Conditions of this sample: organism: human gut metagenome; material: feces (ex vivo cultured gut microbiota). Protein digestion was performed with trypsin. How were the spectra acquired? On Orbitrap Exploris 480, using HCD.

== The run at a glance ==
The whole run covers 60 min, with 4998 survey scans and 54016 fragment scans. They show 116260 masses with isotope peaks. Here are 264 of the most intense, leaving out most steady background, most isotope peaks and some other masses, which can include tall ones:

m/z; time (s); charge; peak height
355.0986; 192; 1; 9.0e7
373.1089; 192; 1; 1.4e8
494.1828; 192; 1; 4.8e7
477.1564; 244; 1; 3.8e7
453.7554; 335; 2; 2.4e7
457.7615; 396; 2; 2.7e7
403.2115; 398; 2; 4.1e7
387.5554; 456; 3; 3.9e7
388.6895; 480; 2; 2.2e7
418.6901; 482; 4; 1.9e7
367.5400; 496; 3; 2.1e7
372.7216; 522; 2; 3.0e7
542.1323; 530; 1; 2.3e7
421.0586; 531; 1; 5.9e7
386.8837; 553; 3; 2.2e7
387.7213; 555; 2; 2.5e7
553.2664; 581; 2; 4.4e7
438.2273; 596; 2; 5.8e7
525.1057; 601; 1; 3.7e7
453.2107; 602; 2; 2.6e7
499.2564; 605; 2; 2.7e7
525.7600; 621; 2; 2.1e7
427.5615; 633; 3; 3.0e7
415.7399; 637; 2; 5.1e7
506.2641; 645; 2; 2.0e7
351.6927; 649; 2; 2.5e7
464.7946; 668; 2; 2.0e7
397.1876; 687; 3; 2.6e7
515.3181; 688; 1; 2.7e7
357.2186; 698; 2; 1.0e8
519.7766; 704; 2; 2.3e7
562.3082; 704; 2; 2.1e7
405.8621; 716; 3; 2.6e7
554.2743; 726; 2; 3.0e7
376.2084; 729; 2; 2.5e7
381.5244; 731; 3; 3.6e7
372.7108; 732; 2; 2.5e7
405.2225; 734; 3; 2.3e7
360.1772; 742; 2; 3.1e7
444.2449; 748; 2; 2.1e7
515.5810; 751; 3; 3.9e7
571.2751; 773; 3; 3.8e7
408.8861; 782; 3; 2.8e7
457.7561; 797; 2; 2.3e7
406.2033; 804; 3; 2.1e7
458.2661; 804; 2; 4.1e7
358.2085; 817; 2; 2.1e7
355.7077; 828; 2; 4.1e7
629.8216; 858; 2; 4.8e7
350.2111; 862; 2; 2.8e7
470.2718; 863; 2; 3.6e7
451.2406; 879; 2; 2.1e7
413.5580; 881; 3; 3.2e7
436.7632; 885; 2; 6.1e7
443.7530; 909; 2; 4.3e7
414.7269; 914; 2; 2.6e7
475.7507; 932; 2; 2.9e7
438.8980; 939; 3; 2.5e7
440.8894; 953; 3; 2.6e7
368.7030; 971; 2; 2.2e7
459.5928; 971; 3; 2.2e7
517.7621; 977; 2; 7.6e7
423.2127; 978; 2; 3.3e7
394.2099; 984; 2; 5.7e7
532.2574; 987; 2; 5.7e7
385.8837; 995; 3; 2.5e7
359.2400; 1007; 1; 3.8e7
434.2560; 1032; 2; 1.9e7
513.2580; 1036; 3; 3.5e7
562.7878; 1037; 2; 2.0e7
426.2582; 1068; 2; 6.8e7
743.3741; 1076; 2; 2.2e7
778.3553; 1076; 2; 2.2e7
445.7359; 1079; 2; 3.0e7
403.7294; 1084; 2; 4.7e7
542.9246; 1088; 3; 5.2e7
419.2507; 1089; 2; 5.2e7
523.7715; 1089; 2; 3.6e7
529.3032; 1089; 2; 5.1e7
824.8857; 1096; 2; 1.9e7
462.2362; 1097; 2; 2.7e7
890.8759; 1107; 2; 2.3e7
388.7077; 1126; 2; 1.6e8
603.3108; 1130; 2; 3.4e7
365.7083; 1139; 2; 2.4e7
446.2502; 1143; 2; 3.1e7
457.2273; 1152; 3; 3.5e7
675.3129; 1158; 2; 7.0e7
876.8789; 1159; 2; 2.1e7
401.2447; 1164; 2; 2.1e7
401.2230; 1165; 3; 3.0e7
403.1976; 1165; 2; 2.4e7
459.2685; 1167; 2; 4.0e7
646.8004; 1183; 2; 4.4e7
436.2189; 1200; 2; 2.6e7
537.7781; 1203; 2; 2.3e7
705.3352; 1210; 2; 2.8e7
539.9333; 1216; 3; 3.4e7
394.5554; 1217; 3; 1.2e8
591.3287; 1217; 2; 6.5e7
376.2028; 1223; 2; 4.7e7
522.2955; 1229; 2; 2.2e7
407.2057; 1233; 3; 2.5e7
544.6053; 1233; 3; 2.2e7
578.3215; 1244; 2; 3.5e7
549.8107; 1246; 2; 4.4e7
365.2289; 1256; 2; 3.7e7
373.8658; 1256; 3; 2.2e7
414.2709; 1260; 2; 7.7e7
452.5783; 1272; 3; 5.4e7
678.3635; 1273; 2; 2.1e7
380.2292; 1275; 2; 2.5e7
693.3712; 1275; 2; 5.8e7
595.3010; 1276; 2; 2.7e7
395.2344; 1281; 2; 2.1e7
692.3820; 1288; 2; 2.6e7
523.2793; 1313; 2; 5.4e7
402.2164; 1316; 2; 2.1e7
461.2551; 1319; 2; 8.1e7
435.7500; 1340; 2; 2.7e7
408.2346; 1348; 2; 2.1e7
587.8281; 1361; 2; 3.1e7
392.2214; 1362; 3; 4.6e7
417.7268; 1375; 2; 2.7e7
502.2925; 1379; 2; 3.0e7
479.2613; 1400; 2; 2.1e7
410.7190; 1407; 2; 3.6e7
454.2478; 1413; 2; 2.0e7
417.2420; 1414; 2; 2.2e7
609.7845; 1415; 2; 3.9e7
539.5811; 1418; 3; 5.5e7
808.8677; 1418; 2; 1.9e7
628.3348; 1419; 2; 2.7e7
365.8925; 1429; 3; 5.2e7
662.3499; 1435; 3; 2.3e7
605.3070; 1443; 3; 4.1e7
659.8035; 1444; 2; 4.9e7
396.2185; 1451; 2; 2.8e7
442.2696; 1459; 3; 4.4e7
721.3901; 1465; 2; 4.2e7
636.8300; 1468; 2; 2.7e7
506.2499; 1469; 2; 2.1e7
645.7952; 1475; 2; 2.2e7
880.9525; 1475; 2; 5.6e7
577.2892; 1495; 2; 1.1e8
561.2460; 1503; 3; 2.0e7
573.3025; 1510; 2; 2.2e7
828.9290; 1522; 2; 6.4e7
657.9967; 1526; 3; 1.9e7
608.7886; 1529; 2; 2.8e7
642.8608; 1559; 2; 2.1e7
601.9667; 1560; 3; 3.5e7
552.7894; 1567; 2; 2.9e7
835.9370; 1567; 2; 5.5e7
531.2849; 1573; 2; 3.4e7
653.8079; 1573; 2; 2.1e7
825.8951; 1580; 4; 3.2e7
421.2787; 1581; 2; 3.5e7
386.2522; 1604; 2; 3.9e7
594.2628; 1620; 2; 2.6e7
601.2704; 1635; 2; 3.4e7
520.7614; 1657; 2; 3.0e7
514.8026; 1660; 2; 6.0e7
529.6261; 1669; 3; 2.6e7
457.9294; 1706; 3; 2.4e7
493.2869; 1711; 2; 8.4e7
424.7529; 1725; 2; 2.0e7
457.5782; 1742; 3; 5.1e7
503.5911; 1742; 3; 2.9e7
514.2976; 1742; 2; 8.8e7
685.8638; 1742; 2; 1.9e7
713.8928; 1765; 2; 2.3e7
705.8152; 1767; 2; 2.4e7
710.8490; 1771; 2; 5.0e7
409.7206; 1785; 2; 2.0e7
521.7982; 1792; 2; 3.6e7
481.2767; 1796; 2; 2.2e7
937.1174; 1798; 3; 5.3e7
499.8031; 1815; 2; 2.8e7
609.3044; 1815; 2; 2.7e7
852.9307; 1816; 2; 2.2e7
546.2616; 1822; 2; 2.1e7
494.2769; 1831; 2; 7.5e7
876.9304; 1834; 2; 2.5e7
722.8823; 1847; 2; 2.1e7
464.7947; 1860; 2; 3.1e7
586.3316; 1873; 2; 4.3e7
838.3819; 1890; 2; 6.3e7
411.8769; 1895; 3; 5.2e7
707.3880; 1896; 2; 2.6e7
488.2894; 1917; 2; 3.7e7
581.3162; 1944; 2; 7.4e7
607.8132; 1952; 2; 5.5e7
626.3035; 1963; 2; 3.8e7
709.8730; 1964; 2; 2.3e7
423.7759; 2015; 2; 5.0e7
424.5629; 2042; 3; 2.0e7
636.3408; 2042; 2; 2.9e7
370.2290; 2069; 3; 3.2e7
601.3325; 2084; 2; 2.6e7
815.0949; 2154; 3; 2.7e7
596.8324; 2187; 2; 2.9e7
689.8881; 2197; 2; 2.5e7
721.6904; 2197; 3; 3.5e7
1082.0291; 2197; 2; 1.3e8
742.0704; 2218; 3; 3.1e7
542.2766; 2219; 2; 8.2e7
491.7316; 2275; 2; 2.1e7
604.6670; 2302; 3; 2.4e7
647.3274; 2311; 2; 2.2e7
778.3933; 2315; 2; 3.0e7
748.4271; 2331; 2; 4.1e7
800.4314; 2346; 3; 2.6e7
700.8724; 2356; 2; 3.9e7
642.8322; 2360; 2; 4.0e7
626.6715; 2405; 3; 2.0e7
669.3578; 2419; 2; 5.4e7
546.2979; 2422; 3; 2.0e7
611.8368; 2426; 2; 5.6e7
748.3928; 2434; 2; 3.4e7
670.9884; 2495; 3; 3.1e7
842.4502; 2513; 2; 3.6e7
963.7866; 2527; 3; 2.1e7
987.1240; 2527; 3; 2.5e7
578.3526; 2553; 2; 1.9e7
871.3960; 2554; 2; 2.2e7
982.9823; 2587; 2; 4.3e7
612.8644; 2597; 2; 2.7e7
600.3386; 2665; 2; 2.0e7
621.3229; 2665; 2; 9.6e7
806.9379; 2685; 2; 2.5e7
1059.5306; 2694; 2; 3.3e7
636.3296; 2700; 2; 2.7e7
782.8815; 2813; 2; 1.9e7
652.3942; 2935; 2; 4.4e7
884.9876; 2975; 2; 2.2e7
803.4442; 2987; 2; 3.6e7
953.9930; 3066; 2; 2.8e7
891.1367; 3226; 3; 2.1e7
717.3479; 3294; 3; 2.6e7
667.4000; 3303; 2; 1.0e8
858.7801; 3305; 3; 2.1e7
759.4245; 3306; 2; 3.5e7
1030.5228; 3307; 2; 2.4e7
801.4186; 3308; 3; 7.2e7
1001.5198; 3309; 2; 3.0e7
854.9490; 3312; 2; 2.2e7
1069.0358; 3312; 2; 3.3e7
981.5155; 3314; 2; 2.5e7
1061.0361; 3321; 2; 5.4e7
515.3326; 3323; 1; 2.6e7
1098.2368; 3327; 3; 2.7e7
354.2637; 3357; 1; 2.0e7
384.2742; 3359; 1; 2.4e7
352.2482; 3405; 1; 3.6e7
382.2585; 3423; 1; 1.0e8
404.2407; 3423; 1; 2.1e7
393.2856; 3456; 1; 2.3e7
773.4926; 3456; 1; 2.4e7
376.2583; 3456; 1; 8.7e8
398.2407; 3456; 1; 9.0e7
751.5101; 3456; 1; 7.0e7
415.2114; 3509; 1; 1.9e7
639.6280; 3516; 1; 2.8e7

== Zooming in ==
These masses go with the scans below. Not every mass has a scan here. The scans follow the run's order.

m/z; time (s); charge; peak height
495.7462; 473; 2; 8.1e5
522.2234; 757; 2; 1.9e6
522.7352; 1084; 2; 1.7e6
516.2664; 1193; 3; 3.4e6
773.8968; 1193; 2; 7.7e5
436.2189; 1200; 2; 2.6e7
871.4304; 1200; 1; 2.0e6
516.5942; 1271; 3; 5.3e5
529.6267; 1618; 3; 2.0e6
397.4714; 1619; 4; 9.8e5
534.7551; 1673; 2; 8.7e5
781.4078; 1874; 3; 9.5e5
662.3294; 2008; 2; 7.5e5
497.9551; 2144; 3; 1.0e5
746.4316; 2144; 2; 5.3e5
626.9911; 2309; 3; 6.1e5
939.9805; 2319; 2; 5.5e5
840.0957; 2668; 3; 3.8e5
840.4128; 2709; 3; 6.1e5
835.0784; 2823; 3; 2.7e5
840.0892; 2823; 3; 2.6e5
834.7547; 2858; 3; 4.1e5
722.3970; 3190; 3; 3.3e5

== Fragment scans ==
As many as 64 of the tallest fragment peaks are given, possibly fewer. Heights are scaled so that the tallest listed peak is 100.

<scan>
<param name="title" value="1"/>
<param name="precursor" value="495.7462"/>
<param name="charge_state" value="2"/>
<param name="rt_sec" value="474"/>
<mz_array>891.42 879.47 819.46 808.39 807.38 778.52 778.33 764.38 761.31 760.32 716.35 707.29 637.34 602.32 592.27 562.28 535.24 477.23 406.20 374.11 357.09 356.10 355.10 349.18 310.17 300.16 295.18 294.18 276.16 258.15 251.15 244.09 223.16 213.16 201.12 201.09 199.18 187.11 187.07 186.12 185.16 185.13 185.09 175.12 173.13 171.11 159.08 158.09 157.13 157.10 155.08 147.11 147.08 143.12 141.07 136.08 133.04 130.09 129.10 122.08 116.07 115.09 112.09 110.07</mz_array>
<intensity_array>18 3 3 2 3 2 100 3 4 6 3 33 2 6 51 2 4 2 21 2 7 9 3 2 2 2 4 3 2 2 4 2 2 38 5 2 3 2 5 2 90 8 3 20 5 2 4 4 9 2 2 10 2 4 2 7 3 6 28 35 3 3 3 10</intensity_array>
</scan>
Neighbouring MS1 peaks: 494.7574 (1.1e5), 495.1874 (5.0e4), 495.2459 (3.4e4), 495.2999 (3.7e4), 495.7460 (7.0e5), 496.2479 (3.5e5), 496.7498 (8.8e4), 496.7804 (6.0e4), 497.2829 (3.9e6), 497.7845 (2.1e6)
Sequences that fit: {"VLADGEGSSR": "99%"}
Assignments: 175.12 is y1, 406.20 is y4, 535.24 is y5, 592.27 is y6, 707.29 is y7, 778.33 is y8, 891.42 is y9, 213.16 is b2, 158.09 is y1-NH3, 760.32 is y8-H2O, 761.31 is y8-NH3, 185.16 is a2, 157.13 is internal-LA-CO, 159.08 is internal-AD-CO, 185.13 is internal-LA, 187.07 is internal-AD, 244.09 is internal-ADG, 300.16 is internal-LAD, 112.09 is immonium R-NH3

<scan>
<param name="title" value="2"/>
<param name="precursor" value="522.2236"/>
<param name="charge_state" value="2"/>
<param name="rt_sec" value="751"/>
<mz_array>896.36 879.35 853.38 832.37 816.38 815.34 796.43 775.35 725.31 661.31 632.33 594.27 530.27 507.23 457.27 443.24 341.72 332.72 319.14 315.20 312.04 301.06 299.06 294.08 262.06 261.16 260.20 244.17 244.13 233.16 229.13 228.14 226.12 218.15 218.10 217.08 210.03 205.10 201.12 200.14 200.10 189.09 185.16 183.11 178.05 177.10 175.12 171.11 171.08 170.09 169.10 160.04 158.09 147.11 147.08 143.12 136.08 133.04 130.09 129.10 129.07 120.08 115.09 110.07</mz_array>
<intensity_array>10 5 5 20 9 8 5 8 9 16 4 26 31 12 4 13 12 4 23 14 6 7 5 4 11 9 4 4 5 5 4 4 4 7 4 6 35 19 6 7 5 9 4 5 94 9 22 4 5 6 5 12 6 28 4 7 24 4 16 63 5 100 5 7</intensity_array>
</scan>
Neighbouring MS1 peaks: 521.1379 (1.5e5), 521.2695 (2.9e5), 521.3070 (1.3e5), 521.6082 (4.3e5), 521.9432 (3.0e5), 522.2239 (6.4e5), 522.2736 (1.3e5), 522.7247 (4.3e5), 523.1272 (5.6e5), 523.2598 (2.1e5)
Sequences that fit: {"FGNMSGQM(ox)R": "99%"}
Assignments: 175.12 is y1, 507.23 is y4, 594.27 is y5, 725.31 is y6, 896.36 is y8, 205.10 is b2, 319.14 is b3, 158.09 is y1-NH3, 443.24 is y4-CH4SO, 530.27 is y5-CH4SO, 661.31 is y6-CH4SO, 775.35 is y7-CH4SO, 832.37 is y8-CH4SO, 879.35 is y8-NH3, 177.10 is a2, 120.08 is immonium F

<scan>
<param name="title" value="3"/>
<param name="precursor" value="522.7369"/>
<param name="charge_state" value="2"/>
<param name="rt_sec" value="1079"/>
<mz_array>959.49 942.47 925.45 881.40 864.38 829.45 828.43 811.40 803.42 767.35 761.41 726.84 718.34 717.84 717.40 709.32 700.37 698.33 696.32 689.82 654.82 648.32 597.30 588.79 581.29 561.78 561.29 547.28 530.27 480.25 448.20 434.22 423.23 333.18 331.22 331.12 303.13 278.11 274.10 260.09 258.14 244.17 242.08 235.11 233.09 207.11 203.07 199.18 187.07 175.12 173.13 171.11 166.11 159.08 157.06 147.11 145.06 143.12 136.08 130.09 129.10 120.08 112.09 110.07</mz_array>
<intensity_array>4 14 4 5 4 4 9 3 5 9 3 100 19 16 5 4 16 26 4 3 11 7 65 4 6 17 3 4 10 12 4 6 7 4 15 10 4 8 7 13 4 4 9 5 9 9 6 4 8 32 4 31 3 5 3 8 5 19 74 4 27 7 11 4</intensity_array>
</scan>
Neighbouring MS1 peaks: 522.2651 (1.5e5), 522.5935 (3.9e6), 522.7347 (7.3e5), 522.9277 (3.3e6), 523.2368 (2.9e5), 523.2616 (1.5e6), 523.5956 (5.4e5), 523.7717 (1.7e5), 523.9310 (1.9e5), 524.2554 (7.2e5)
Sequences that fit: {"YNADFTGEK": "99%"}
Assignments: 147.11 is y1, 333.18 is y3, 434.22 is y4, 581.29 is y5, 696.32 is y6, 767.35 is y7, 881.40 is y8, 278.11 is b2, 129.10 is y1-H2O, 130.09 is y1-NH3, 258.14 is y2-H2O, 864.38 is y8-NH3, 120.08 is immonium F, 136.08 is immonium Y

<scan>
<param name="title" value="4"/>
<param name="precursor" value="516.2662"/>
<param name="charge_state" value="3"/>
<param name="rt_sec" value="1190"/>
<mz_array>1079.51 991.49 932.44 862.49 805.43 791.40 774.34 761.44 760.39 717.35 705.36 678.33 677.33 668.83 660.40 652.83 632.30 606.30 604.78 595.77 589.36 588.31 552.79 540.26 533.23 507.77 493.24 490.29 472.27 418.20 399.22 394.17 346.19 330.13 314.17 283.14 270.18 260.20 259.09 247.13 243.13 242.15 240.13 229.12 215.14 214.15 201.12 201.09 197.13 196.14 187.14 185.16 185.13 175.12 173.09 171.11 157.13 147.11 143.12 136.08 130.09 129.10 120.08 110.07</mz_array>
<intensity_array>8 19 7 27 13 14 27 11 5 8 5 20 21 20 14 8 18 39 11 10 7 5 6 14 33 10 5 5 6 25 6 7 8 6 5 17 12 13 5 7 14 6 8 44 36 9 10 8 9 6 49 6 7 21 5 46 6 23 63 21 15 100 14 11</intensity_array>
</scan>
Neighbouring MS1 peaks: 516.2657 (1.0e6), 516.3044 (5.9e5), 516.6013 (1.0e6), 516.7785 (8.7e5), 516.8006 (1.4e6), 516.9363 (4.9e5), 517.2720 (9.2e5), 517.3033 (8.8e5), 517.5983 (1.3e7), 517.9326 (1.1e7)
Sequences that fit: {"IEEALGEKAPYNGR": "99%"}
Assignments: 175.12 is y1, 606.30 is y5, 677.33 is y6, 805.43 is y7, 991.49 is y9, 552.79 is y10++, 588.31 is y11++, 652.83 is y12++, 717.35 is y13++, 243.13 is b2, 678.33 is b13-NH3++, 215.14 is a2, 242.15 is internal-ALG, 314.17 is internal-EAL, 330.13 is internal-EEA, 136.08 is immonium Y

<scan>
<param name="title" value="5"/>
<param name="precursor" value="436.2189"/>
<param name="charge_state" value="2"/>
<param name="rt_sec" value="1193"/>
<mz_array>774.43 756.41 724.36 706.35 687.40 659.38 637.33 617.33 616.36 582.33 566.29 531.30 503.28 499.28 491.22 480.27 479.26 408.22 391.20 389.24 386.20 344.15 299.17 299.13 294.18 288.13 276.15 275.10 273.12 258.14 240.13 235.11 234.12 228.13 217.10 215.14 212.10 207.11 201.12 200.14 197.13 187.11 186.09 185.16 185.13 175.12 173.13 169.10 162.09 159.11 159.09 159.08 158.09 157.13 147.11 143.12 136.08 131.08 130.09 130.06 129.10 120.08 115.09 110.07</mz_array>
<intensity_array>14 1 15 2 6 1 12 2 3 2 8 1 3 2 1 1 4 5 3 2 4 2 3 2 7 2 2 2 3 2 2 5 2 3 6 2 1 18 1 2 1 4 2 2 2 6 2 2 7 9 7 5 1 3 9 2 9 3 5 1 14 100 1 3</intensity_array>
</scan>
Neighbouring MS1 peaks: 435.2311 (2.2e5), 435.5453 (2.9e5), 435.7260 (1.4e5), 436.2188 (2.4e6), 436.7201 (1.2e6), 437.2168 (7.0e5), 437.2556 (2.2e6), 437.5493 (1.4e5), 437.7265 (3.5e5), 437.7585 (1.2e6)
Sequences that fit: {"FSASANFK": "99%"}
Assignments: 147.11 is y1, 294.18 is y2, 408.22 is y3, 479.26 is y4, 240.13 is y4++, 566.29 is y5, 637.33 is y6, 724.36 is y7, 235.11 is b2, 129.10 is y1-H2O, 130.09 is y1-NH3, 391.20 is y3-NH3, 706.35 is y7-H2O, 217.10 is b2-H2O, 288.13 is b3-H2O, 207.11 is a2, 131.08 is internal-SA-CO, 158.09 is internal-AN-CO, 159.08 is internal-SA, 186.09 is internal-AN, 273.12 is internal-SAN, 344.15 is internal-ASAN, 120.08 is immonium F

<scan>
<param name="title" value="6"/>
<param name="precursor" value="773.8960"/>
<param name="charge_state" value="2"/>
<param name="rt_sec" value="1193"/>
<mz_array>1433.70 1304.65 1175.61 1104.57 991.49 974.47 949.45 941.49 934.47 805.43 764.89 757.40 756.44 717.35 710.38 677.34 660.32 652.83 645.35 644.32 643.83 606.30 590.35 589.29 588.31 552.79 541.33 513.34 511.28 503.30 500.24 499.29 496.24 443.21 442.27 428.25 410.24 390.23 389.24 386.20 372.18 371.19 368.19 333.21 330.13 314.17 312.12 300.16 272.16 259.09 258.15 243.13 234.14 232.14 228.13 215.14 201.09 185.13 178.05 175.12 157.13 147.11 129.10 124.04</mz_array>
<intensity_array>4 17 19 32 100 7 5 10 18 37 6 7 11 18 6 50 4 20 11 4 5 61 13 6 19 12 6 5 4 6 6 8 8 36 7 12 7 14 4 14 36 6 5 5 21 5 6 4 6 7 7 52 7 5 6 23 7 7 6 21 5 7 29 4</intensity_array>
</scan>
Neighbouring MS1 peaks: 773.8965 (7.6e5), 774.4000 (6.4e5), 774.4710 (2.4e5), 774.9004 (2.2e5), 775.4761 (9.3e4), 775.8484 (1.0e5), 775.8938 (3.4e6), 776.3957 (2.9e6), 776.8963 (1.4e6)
The same neutral mass as scan 4, at another charge and at about the same time. Shared peaks include scan 4's y5, y6, y7, y9, y10++, y11++, y12++ and y13++.
Sequences that fit: {"IEEALGEKAPYNGR": "99%"}
Assignments: 175.12 is y1, 232.14 is y2, 606.30 is y5, 677.34 is y6, 805.43 is y7, 934.47 is y8, 991.49 is y9, 1104.57 is y10, 552.79 is y10++, 1175.61 is y11, 588.31 is y11++, 1304.65 is y12, 652.83 is y12++, 1433.70 is y13, 717.35 is y13++, 243.13 is b2, 372.18 is b3, 443.21 is b4, 941.49 is b9, 974.47 is y9-NH3, 643.83 is y12-H2O++, 644.32 is y12-NH3++, 215.14 is a2, 764.89 is prec-H2O++, 157.13 is internal-AL-CO, 185.13 is internal-AL, 201.09 is internal-EA, 258.15 is internal-EK, 259.09 is internal-EE, 300.16 is internal-LGE, 312.12 is internal-EEA-H2O, 314.17 is internal-EAL, 330.13 is internal-EEA, 371.19 is internal-EALG, 386.20 is internal-GEKA, 428.25 is internal-LGEK

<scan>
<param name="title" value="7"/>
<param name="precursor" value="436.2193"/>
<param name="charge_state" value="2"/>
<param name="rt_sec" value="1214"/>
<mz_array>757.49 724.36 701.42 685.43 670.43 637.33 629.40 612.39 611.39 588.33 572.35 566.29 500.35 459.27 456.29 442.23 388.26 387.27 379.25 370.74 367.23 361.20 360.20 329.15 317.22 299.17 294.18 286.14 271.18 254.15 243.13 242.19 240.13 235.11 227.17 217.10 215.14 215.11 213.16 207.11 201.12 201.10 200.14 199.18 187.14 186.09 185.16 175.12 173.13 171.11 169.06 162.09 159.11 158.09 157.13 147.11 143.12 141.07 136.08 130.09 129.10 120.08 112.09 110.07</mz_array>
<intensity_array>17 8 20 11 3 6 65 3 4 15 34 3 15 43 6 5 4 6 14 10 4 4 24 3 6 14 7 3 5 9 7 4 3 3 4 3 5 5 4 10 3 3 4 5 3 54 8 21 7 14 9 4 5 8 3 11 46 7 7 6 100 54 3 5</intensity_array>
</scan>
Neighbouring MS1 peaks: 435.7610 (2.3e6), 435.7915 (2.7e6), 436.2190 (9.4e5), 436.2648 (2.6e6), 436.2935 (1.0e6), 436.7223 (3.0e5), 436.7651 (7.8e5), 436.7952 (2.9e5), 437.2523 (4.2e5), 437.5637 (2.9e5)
Same precursor as scan 5 and at about the same time. Shared peaks include that scan's b2, y1, y2, y4++, y5, y6 and y7.
Sequences that fit: {"FSASANFK": "90%"}
Assignments: 147.11 is y1, 294.18 is y2, 240.13 is y4++, 566.29 is y5, 637.33 is y6, 724.36 is y7, 235.11 is b2, 129.10 is y1-H2O, 130.09 is y1-NH3, 217.10 is b2-H2O, 207.11 is a2, 120.08 is immonium F

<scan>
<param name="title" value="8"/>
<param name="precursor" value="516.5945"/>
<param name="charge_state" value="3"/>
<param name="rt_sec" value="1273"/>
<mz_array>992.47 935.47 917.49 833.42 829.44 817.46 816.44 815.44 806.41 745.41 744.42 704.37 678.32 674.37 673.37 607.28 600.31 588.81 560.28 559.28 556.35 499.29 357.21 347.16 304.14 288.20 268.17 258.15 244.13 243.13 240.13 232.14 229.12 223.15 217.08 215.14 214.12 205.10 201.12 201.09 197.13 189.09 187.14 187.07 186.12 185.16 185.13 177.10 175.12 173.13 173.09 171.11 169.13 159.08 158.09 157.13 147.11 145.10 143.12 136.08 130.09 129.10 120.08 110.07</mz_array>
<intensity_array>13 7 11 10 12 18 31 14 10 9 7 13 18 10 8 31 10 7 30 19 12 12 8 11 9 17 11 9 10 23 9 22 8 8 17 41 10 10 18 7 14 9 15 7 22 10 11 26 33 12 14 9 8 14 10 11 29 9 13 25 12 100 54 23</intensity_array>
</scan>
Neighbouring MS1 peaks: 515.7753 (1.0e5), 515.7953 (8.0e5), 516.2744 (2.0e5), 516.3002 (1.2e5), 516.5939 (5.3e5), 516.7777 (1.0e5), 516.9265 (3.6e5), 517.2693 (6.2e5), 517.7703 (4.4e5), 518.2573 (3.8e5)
Compared with scan 6, the neutral mass is about 0.98 Da heavier. The peaks in common include that scan's b2, y1 and y2. Moved by the same mass, divided by the ion's charge: scan 6's y5 to 607.28, y6 to 678.32, y7 to 806.41, y9 to 992.47, y11++ to 588.81.
Sequences that fit: {"IEEALGEKAPYN(deam)GR": "98%"}
Assignments: 175.12 is y1, 232.14 is y2, 347.16 is y3, 607.28 is y5, 304.14 is y5++, 678.32 is y6, 806.41 is y7, 992.47 is y9, 588.81 is y11++, 243.13 is b2, 158.09 is y1-NH3, 215.14 is a2, 136.08 is immonium Y

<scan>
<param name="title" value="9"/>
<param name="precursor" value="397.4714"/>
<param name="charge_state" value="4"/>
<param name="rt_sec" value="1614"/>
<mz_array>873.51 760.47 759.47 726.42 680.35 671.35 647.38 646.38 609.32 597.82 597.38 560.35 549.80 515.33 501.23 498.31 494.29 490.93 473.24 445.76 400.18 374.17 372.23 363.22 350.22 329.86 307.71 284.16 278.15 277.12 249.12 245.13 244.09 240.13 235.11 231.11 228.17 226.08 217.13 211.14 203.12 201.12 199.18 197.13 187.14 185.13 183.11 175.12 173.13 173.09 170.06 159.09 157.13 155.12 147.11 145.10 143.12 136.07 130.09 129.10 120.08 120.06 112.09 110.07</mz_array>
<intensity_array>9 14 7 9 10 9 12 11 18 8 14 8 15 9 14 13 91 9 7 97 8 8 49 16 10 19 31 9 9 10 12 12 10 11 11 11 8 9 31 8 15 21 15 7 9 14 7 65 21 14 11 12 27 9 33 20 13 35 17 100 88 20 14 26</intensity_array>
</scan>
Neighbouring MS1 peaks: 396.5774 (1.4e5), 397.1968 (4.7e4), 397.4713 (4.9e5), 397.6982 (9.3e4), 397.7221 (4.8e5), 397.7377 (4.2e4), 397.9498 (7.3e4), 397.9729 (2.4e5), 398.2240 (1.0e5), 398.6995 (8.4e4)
Sequences that fit: {"VKENEPFEVALRR": "99%"}
Assignments: 175.12 is y1, 515.33 is y4, 307.71 is y5++, 372.23 is y6++, 445.76 is y7++, 494.29 is y8++, 329.86 is y8+++, 680.35 is y11++, 228.17 is b2, 498.31 is y4-NH3, 597.38 is y5-NH3, 726.42 is y6-NH3, 363.22 is y6-H2O++, 549.80 is y9-H2O++, 671.35 is y11-H2O++, 211.14 is b2-NH3, 157.13 is internal-AL-CO, 185.13 is internal-AL, 217.13 is internal-PF-CO, 226.08 is internal-EN-H2O, 244.09 is internal-EN, 245.13 is internal-PF, 249.12 is internal-FE-CO, 277.12 is internal-FE, 374.17 is internal-EPF, 473.24 is internal-PFEV, 501.23 is internal-KENE, 112.09 is immonium R-NH3, 120.08 is immonium F

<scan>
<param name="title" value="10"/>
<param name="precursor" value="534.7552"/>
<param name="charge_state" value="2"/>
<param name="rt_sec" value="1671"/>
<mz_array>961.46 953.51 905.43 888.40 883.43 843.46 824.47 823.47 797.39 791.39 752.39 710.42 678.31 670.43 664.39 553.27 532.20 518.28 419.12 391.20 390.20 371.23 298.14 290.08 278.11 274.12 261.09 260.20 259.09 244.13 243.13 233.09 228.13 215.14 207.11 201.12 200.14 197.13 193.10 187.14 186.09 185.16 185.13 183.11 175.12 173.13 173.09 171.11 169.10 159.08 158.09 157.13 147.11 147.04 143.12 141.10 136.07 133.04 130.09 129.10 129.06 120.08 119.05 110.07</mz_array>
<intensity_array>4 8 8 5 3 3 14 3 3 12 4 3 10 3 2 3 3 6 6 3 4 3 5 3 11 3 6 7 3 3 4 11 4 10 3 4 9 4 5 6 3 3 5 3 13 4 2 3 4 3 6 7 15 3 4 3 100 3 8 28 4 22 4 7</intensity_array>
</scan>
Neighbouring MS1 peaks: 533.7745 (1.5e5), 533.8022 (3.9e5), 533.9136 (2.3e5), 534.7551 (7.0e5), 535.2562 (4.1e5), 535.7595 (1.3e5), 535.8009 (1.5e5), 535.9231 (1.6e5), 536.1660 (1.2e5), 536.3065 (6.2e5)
Sequences that fit: {"YNLC(cam)EELK": "99%"}
Assignments: 147.11 is y1, 260.20 is y2, 518.28 is y4, 678.31 is y5, 791.39 is y6, 905.43 is y7, 278.11 is b2, 391.20 is b3, 129.10 is y1-H2O, 130.09 is y1-NH3, 371.23 is y3-H2O, 888.40 is y7-NH3, 261.09 is b2-NH3, 200.14 is internal-NL-CO, 215.14 is internal-EL-CO, 228.13 is internal-NL, 243.13 is internal-EL, 259.09 is internal-EE, 274.12 is internal-LC(cam), 290.08 is internal-C(cam)E, 419.12 is internal-C(cam)EE, 532.20 is internal-LC(cam)EE, 133.04 is immonium C(cam), 136.07 is immonium Y

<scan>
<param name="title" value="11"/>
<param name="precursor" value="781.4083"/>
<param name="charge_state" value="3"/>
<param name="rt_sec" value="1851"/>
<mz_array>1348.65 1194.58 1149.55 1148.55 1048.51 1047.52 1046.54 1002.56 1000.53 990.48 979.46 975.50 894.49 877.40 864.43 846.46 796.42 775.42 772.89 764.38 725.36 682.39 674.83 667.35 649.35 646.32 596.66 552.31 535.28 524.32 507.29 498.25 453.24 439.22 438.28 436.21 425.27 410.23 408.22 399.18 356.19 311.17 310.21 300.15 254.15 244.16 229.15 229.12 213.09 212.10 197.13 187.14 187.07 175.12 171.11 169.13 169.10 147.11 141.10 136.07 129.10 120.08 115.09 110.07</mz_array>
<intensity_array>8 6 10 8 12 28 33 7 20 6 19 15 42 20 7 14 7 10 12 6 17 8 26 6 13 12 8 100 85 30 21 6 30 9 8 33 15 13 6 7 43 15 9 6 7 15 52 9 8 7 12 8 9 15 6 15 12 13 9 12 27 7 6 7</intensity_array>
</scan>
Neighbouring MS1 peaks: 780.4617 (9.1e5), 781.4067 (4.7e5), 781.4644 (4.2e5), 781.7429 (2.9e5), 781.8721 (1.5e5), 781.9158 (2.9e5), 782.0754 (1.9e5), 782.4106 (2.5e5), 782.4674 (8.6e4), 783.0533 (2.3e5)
Sequences that fit: {"SSPAPDPVNNPVLTPGEPERLR": "60%"}
Assignments: 175.12 is y1, 682.39 is y12++, 796.42 is y14++, 894.49 is y16++, 1000.53 is y18++, 979.46 is b10

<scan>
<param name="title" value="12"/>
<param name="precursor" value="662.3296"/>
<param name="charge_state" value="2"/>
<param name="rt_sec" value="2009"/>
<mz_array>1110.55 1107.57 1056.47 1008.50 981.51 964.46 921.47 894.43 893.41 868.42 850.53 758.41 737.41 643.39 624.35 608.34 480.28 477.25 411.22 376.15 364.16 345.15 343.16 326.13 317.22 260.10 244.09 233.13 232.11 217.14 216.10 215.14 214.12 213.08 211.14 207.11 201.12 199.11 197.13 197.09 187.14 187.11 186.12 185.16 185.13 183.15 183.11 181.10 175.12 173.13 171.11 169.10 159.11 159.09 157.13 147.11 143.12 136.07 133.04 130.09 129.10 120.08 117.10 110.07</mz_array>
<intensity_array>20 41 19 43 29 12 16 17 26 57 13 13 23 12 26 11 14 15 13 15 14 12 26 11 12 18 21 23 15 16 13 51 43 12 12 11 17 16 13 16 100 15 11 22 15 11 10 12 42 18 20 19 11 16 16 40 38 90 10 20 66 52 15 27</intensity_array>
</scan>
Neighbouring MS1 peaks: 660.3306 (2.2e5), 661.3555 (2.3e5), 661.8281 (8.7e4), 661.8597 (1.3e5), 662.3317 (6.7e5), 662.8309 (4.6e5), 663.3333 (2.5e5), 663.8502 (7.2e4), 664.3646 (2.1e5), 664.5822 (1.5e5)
Sequences that fit: {"VNEIMEQYGLK": "90%"}
Assignments: 147.11 is y1, 317.22 is y3, 480.28 is y4, 608.34 is y5, 868.42 is y7, 981.51 is y8, 1110.55 is y9, 214.12 is b2, 343.16 is b3, 129.10 is y1-H2O, 130.09 is y1-NH3, 964.46 is y8-NH3, 197.09 is b2-NH3, 326.13 is b3-NH3, 186.12 is a2, 136.07 is immonium Y

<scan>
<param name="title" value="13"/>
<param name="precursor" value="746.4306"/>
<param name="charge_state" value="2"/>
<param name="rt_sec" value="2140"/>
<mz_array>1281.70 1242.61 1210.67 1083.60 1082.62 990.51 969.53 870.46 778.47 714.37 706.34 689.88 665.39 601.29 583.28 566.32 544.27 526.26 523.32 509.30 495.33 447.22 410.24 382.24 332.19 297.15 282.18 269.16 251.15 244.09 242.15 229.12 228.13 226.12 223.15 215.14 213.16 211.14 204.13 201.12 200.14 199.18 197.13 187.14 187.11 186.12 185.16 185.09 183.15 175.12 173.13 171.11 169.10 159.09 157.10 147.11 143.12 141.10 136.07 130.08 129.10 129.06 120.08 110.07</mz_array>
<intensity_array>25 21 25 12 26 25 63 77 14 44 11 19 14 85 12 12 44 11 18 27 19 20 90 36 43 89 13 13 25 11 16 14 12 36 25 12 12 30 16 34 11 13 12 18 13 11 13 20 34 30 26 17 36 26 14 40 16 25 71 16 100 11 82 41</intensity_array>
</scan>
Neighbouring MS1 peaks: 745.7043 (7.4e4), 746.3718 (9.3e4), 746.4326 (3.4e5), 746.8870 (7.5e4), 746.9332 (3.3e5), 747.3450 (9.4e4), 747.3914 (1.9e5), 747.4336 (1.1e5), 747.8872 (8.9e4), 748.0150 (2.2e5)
Sequences that fit: {"IPAGAIVGVIGPN(deam)GAGK": "99%"}
Assignments: 147.11 is y1, 204.13 is y2, 332.19 is y4, 447.22 is y5, 544.27 is y6, 601.29 is y7, 714.37 is y8, 870.46 is y10, 969.53 is y11, 1082.62 is y12, 1210.67 is y14, 1281.70 is y15, 689.88 is y16++, 211.14 is b2, 282.18 is b3, 410.24 is b5, 523.32 is b6, 778.47 is b9, 129.10 is y1-H2O, 130.08 is y1-NH3, 186.12 is y2-H2O, 187.11 is y2-NH3, 183.15 is a2, 382.24 is a5, 495.33 is a6, 129.06 is internal-AG, 141.10 is internal-PA-CO, 143.12 is internal-IG-CO, 157.10 is internal-VG, 169.10 is internal-PA, 171.11 is internal-IG, 185.16 is internal-IV-CO, 213.16 is internal-IV, 226.12 is internal-PAG, 242.15 is internal-GAI, 244.09 is internal-N(deam)GA, 297.15 is internal-PAGA, 509.30 is internal-PAGAIV

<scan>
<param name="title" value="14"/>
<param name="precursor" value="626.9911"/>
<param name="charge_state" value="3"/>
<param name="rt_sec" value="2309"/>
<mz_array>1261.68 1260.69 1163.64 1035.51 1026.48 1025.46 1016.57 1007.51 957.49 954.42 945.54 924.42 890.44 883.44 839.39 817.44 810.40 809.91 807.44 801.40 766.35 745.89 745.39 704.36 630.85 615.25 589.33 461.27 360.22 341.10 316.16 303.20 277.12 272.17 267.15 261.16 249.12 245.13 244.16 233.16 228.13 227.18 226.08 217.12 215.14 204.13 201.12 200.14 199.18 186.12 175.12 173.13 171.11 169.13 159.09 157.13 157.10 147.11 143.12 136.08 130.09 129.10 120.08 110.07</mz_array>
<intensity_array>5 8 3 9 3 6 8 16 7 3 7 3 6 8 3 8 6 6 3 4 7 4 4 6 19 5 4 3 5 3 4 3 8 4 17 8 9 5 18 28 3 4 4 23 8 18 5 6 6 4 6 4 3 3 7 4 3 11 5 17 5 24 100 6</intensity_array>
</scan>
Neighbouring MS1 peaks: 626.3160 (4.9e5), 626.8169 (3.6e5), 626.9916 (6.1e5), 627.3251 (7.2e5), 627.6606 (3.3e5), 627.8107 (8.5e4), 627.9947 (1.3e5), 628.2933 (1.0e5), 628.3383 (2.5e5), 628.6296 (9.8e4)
Sequences that fit: {"IFENDPFAKLDQTGVGK": "99%"}
Assignments: 147.11 is y1, 204.13 is y2, 303.20 is y3, 360.22 is y4, 461.27 is y5, 589.33 is y6, 704.36 is y7, 817.44 is y8, 945.54 is y9, 1016.57 is y10, 1163.64 is y11, 1260.69 is y12, 630.85 is y12++, 745.39 is y14++, 809.91 is y15++, 883.44 is y16++, 261.16 is b2, 129.10 is y1-H2O, 130.09 is y1-NH3, 186.12 is y2-H2O, 801.40 is y15-NH3++, 233.16 is a2, 157.10 is internal-GV, 200.14 is internal-AK, 245.13 is internal-PF, 249.12 is internal-FE-CO, 277.12 is internal-FE, 316.16 is internal-PFA, 120.08 is immonium F, 745.89 is y14++ isotope

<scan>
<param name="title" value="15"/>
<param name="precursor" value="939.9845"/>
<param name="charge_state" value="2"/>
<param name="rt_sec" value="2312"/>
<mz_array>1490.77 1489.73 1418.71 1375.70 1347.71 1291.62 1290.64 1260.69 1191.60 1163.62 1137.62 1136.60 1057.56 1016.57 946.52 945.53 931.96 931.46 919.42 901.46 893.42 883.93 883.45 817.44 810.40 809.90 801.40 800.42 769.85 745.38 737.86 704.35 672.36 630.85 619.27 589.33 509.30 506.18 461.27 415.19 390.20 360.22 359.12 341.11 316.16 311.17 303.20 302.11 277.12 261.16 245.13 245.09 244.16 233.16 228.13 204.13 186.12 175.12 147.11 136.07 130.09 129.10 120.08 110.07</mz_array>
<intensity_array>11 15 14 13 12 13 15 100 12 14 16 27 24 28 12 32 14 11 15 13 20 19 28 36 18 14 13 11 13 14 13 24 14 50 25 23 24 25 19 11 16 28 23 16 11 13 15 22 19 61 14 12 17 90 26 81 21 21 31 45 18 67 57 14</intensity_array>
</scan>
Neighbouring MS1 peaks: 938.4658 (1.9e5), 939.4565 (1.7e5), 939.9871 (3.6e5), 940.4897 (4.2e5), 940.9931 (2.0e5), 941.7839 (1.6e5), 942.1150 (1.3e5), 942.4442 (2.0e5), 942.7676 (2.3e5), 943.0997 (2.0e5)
The same neutral mass as scan 14, at another charge and at about the same time. The peaks in common include scan 14's y9, y10, y11, y12, y12++, y14++, y15++ and y16++.
Sequences that fit: {"IFENDPFAKLDQTGVGK": "99%"}
Assignments: 147.11 is y1, 204.13 is y2, 303.20 is y3, 360.22 is y4, 461.27 is y5, 589.33 is y6, 704.35 is y7, 817.44 is y8, 945.53 is y9, 1016.57 is y10, 1163.62 is y11, 1260.69 is y12, 630.85 is y12++, 1375.70 is y13, 745.38 is y14++, 809.90 is y15++, 883.45 is y16++, 261.16 is b2, 390.20 is b3, 619.27 is b5, 1290.64 is b11, 1418.71 is b12, 129.10 is y1-H2O, 130.09 is y1-NH3, 186.12 is y2-H2O, 800.42 is y8-NH3, 233.16 is a2, 931.46 is prec-NH3++, 245.13 is internal-PF, 277.12 is internal-FE, 316.16 is internal-PFA, 341.11 is internal-END-H2O, 359.12 is internal-END, 506.18 is internal-FEND, 120.08 is immonium F, 810.40 is y15++ isotope, 931.96 is prec-NH3++ isotope

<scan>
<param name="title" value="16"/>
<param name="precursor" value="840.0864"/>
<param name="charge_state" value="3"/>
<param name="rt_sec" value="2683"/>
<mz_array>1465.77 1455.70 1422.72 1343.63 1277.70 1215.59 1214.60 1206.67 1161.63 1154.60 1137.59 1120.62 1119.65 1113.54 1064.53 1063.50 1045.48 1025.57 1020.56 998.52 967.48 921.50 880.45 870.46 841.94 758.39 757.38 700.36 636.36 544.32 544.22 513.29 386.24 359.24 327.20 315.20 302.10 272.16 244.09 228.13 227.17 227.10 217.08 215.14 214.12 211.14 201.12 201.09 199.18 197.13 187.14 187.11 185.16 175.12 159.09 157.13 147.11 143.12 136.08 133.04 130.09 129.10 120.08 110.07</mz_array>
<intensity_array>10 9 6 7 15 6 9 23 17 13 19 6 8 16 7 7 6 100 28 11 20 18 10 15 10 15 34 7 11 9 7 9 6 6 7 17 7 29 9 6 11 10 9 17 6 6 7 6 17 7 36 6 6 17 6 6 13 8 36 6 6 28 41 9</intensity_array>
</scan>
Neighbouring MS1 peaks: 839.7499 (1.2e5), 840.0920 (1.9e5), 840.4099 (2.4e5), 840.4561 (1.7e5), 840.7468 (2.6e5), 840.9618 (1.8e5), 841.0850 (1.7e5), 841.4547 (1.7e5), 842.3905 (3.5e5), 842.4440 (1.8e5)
Sequences that fit: {"TDLDKLEM(ox)TIETNGAIGPEDALR": "90%"}
Assignments: 175.12 is y1, 359.24 is y3, 700.36 is y6, 757.38 is y7, 870.46 is y8, 998.52 is y10, 217.08 is b2, 1063.50 is b9, 1045.48 is b9-H2O

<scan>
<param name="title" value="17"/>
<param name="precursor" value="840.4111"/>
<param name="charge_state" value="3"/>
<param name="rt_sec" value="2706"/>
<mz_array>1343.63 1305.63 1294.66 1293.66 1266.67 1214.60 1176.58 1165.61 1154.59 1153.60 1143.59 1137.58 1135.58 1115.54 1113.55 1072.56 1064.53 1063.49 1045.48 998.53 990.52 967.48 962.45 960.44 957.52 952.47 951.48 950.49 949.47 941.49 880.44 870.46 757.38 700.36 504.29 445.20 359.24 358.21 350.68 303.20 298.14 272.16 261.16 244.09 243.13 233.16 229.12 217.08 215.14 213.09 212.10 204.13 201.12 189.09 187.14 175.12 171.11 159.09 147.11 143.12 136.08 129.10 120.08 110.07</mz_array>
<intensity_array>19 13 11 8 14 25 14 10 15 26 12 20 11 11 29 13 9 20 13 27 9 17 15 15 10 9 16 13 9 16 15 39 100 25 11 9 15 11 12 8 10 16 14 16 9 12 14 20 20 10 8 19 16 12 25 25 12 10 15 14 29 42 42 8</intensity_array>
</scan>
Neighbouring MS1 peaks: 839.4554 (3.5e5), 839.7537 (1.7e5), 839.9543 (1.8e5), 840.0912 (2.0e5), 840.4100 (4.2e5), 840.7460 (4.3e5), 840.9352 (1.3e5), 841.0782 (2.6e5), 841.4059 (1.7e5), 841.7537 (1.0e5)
Compared with scan 16, this peptide measures about 0.97 Da heavier. Shared peaks include that scan's b2, b9, y1, y3, y6, y7, y8 and y10.
Sequences that fit: {"TDLDKLEM(ox)TIETN(deam)GAIGPEDALR": "99%"}
Assignments: 175.12 is y1, 359.24 is y3, 700.36 is y6, 350.68 is y6++, 757.38 is y7, 870.46 is y8, 941.49 is y9, 998.53 is y10, 1113.55 is y11, 1214.60 is y12, 1343.63 is y13, 217.08 is b2, 445.20 is b4, 962.45 is b8, 1063.49 is b9, 1176.58 is b10, 1305.63 is b11, 1045.48 is b9-H2O, 189.09 is a2, 143.12 is internal-IG-CO, 171.11 is internal-IG, 187.14 is internal-TI-CO, 201.12 is internal-DL-CO, 215.14 is internal-TI, 229.12 is internal-DL, 243.13 is internal-LE, 244.09 is internal-N(deam)GA

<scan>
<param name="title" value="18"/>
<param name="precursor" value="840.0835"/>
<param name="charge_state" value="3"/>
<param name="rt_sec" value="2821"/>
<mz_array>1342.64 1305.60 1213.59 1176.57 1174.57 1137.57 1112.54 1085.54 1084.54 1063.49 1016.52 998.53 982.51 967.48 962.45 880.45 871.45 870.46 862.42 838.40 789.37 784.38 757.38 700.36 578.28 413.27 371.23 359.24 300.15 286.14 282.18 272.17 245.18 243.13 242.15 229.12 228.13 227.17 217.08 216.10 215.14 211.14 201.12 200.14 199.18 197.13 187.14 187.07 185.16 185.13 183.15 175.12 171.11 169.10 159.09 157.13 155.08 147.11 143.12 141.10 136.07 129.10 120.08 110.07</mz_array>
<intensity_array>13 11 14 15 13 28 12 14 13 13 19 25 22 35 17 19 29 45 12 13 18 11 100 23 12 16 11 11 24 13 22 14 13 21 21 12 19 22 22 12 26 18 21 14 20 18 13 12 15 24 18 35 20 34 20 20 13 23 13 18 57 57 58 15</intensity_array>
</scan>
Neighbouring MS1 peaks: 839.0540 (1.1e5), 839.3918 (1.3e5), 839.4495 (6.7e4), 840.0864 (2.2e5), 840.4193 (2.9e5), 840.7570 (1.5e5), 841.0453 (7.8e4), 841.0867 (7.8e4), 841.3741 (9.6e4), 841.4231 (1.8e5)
Same precursor as scan 16, but 2 min later. Shared peaks include that scan's b2, b9, y1, y3, y6, y7, y8 and y10.
Sequences that fit: {"TDLDKLEM(ox)TIETNGAIGPEDALR": "99%"}
Assignments: 175.12 is y1, 359.24 is y3, 700.36 is y6, 757.38 is y7, 870.46 is y8, 998.53 is y10, 1112.54 is y11, 1213.59 is y12, 1342.64 is y13, 217.08 is b2, 962.45 is b8, 1063.49 is b9, 1176.57 is b10, 1305.60 is b11, 789.37 is b14++, 242.15 is internal-GAI, 300.15 is internal-DAL, 371.23 is internal-KLE

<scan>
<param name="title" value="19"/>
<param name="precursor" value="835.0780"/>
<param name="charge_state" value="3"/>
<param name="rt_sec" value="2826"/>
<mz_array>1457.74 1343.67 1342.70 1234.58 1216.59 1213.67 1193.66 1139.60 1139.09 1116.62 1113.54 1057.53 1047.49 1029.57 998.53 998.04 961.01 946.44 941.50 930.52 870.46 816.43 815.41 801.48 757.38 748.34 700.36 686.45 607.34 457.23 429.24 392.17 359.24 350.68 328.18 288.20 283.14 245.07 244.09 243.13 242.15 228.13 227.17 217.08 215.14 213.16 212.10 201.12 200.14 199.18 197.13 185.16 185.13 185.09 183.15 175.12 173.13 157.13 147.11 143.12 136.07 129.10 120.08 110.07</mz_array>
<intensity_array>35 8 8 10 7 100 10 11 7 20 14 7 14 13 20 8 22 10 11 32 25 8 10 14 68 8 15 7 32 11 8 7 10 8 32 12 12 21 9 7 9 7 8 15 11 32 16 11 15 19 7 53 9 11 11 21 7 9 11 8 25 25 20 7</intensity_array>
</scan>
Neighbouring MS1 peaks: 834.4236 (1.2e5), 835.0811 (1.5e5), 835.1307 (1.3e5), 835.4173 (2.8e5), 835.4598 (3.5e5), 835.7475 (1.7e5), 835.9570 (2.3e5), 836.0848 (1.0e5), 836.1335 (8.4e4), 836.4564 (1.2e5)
Relative to scan 17, the neutral mass is about 16.00 Da lighter. The peaks in common include scan 17's y3, y6, y6++, y7, y8, y9, y10 and y11. Moved by the same mass: that scan's b8 to 946.44, b9 to 1047.49.
Sequences that fit: {"TDLDKLEMTIETN(deam)GAIGPEDALR": "98%"}
Assignments: 175.12 is y1, 288.20 is y2, 359.24 is y3, 700.36 is y6, 350.68 is y6++, 757.38 is y7, 870.46 is y8, 941.50 is y9, 998.53 is y10, 1113.54 is y11, 217.08 is b2, 815.41 is b7, 946.44 is b8, 1047.49 is b9, 242.15 is internal-GAI

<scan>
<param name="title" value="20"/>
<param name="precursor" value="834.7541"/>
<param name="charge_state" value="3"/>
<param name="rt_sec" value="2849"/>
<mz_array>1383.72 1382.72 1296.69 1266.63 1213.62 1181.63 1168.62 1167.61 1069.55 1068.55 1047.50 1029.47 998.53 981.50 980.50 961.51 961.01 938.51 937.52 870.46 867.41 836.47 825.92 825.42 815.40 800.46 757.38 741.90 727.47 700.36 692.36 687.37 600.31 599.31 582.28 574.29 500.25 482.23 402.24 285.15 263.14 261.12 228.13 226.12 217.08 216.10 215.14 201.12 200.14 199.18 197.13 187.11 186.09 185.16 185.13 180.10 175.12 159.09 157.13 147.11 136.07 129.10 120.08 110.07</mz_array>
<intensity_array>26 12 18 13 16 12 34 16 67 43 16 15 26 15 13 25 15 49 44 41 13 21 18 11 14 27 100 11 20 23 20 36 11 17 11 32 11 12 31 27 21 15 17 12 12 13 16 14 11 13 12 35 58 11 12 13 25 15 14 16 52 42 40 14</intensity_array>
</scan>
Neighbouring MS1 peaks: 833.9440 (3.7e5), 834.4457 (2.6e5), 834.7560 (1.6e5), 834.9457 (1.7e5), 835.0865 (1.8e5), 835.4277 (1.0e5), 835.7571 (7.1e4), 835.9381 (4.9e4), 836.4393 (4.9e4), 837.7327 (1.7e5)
Compared with scan 19, the neutral mass is about 0.97 Da lighter. Recurring here: scan 19's b2, b7, b9, y1, y6, y7, y8 and y10.
Sequences that fit: {"TDLDKLEMTIETNGAIGPEDALR": "90%"}
Assignments: 175.12 is y1, 700.36 is y6, 757.38 is y7, 870.46 is y8, 998.53 is y10, 1213.62 is y12, 217.08 is b2, 815.40 is b7, 1047.50 is b9, 980.50 is y10-H2O, 981.50 is y10-NH3, 1029.47 is b9-H2O
Further peaks fit a co-eluting peptide: ANVSQVMHIIGDVAGR, 2+, precursor 833.94. Ions: 186.09 is b2, 285.15 is b3, 402.24 is y4, 500.25 is b5, 574.29 is y6, 599.31 is b6, 687.37 is y7, 800.46 is y8, 867.41 is b8, 937.52 is y9, 1068.55 is y10

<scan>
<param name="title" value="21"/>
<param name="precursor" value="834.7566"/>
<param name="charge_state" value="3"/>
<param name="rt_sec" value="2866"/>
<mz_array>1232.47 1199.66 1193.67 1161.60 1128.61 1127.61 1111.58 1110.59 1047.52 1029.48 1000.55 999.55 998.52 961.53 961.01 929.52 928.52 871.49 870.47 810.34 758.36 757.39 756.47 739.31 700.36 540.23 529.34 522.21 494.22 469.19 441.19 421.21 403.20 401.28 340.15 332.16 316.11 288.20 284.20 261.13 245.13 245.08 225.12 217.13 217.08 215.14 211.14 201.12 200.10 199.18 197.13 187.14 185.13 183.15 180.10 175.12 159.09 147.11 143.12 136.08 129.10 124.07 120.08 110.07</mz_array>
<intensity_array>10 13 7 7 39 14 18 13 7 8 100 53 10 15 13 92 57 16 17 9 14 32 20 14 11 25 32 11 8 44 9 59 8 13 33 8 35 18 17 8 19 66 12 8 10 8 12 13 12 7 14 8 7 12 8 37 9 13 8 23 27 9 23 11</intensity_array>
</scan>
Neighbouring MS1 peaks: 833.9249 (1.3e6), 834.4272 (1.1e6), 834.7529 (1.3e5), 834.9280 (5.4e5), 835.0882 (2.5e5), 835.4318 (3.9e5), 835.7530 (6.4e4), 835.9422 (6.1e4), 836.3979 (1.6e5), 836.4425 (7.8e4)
The same precursor as scan 20 and at about the same time. The peaks in common include scan 20's b2, y1, y6, y7, y8 and y10.
Sequences that fit: {"TDLDKLEMTIETNGAIGPEDALR": "90%"}
Assignments: 175.12 is y1, 288.20 is y2, 700.36 is y6, 757.39 is y7, 870.47 is y8, 998.52 is y10, 217.08 is b2, 1029.48 is b9-H2O

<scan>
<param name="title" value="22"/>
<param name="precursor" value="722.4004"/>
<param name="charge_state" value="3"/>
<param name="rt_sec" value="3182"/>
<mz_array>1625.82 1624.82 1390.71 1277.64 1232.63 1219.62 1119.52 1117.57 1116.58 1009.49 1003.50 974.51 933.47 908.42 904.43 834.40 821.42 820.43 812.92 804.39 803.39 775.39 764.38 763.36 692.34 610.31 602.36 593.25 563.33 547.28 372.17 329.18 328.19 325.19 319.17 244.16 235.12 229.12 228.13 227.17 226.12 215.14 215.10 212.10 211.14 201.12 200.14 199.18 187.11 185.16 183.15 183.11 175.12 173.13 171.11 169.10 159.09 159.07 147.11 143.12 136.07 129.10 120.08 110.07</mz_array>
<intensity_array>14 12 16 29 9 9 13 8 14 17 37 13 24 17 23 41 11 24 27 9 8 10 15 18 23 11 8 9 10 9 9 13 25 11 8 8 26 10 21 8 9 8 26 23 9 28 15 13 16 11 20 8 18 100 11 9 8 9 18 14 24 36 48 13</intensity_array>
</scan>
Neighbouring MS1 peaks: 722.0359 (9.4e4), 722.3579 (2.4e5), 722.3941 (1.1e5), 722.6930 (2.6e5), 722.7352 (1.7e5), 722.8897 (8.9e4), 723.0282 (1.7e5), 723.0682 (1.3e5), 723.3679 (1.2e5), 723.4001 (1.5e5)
Sequences that fit: {"TVQVIPHITNEIQEFIQR": "90%"}
Assignments: 175.12 is y1, 820.43 is y6, 1277.64 is y10, 1624.82 is y13, 812.92 is y13++, 201.12 is b2, 329.18 is b3, 803.39 is y6-NH3, 974.51 is y16-NH3++, 183.11 is b2-H2O, 173.13 is a2, 110.07 is immonium H, 120.08 is immonium F, 1625.82 is y13 isotope

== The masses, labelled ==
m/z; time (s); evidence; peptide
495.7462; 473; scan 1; VLADGEGSSR
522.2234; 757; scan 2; FGNMSGQM(ox)R
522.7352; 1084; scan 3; YNADFTGEK
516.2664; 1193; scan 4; IEEALGEKAPYNGR
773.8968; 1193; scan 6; IEEALGEKAPYNGR
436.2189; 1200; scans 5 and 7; FSASANFK
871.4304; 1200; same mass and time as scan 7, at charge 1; FSASANFK
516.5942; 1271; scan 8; IEEALGEKAPYN(deam)GR
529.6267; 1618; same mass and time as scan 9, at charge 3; VKENEPFEVALRR
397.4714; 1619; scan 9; VKENEPFEVALRR
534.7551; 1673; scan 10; YNLC(cam)EELK
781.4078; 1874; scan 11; SSPAPDPVNNPVLTPGEPERLR (uncertain)
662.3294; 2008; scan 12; VNEIMEQYGLK
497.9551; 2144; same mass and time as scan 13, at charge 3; IPAGAIVGVIGPN(deam)GAGK
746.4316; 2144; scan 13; IPAGAIVGVIGPN(deam)GAGK
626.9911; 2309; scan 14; IFENDPFAKLDQTGVGK
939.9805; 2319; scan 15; IFENDPFAKLDQTGVGK
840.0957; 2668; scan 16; TDLDKLEM(ox)TIETNGAIGPEDALR
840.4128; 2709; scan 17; TDLDKLEM(ox)TIETN(deam)GAIGPEDALR
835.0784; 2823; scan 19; TDLDKLEMTIETN(deam)GAIGPEDALR
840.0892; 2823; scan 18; TDLDKLEM(ox)TIETNGAIGPEDALR
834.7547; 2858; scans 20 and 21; TDLDKLEMTIETNGAIGPEDALR
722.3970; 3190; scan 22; TVQVIPHITNEIQEFIQR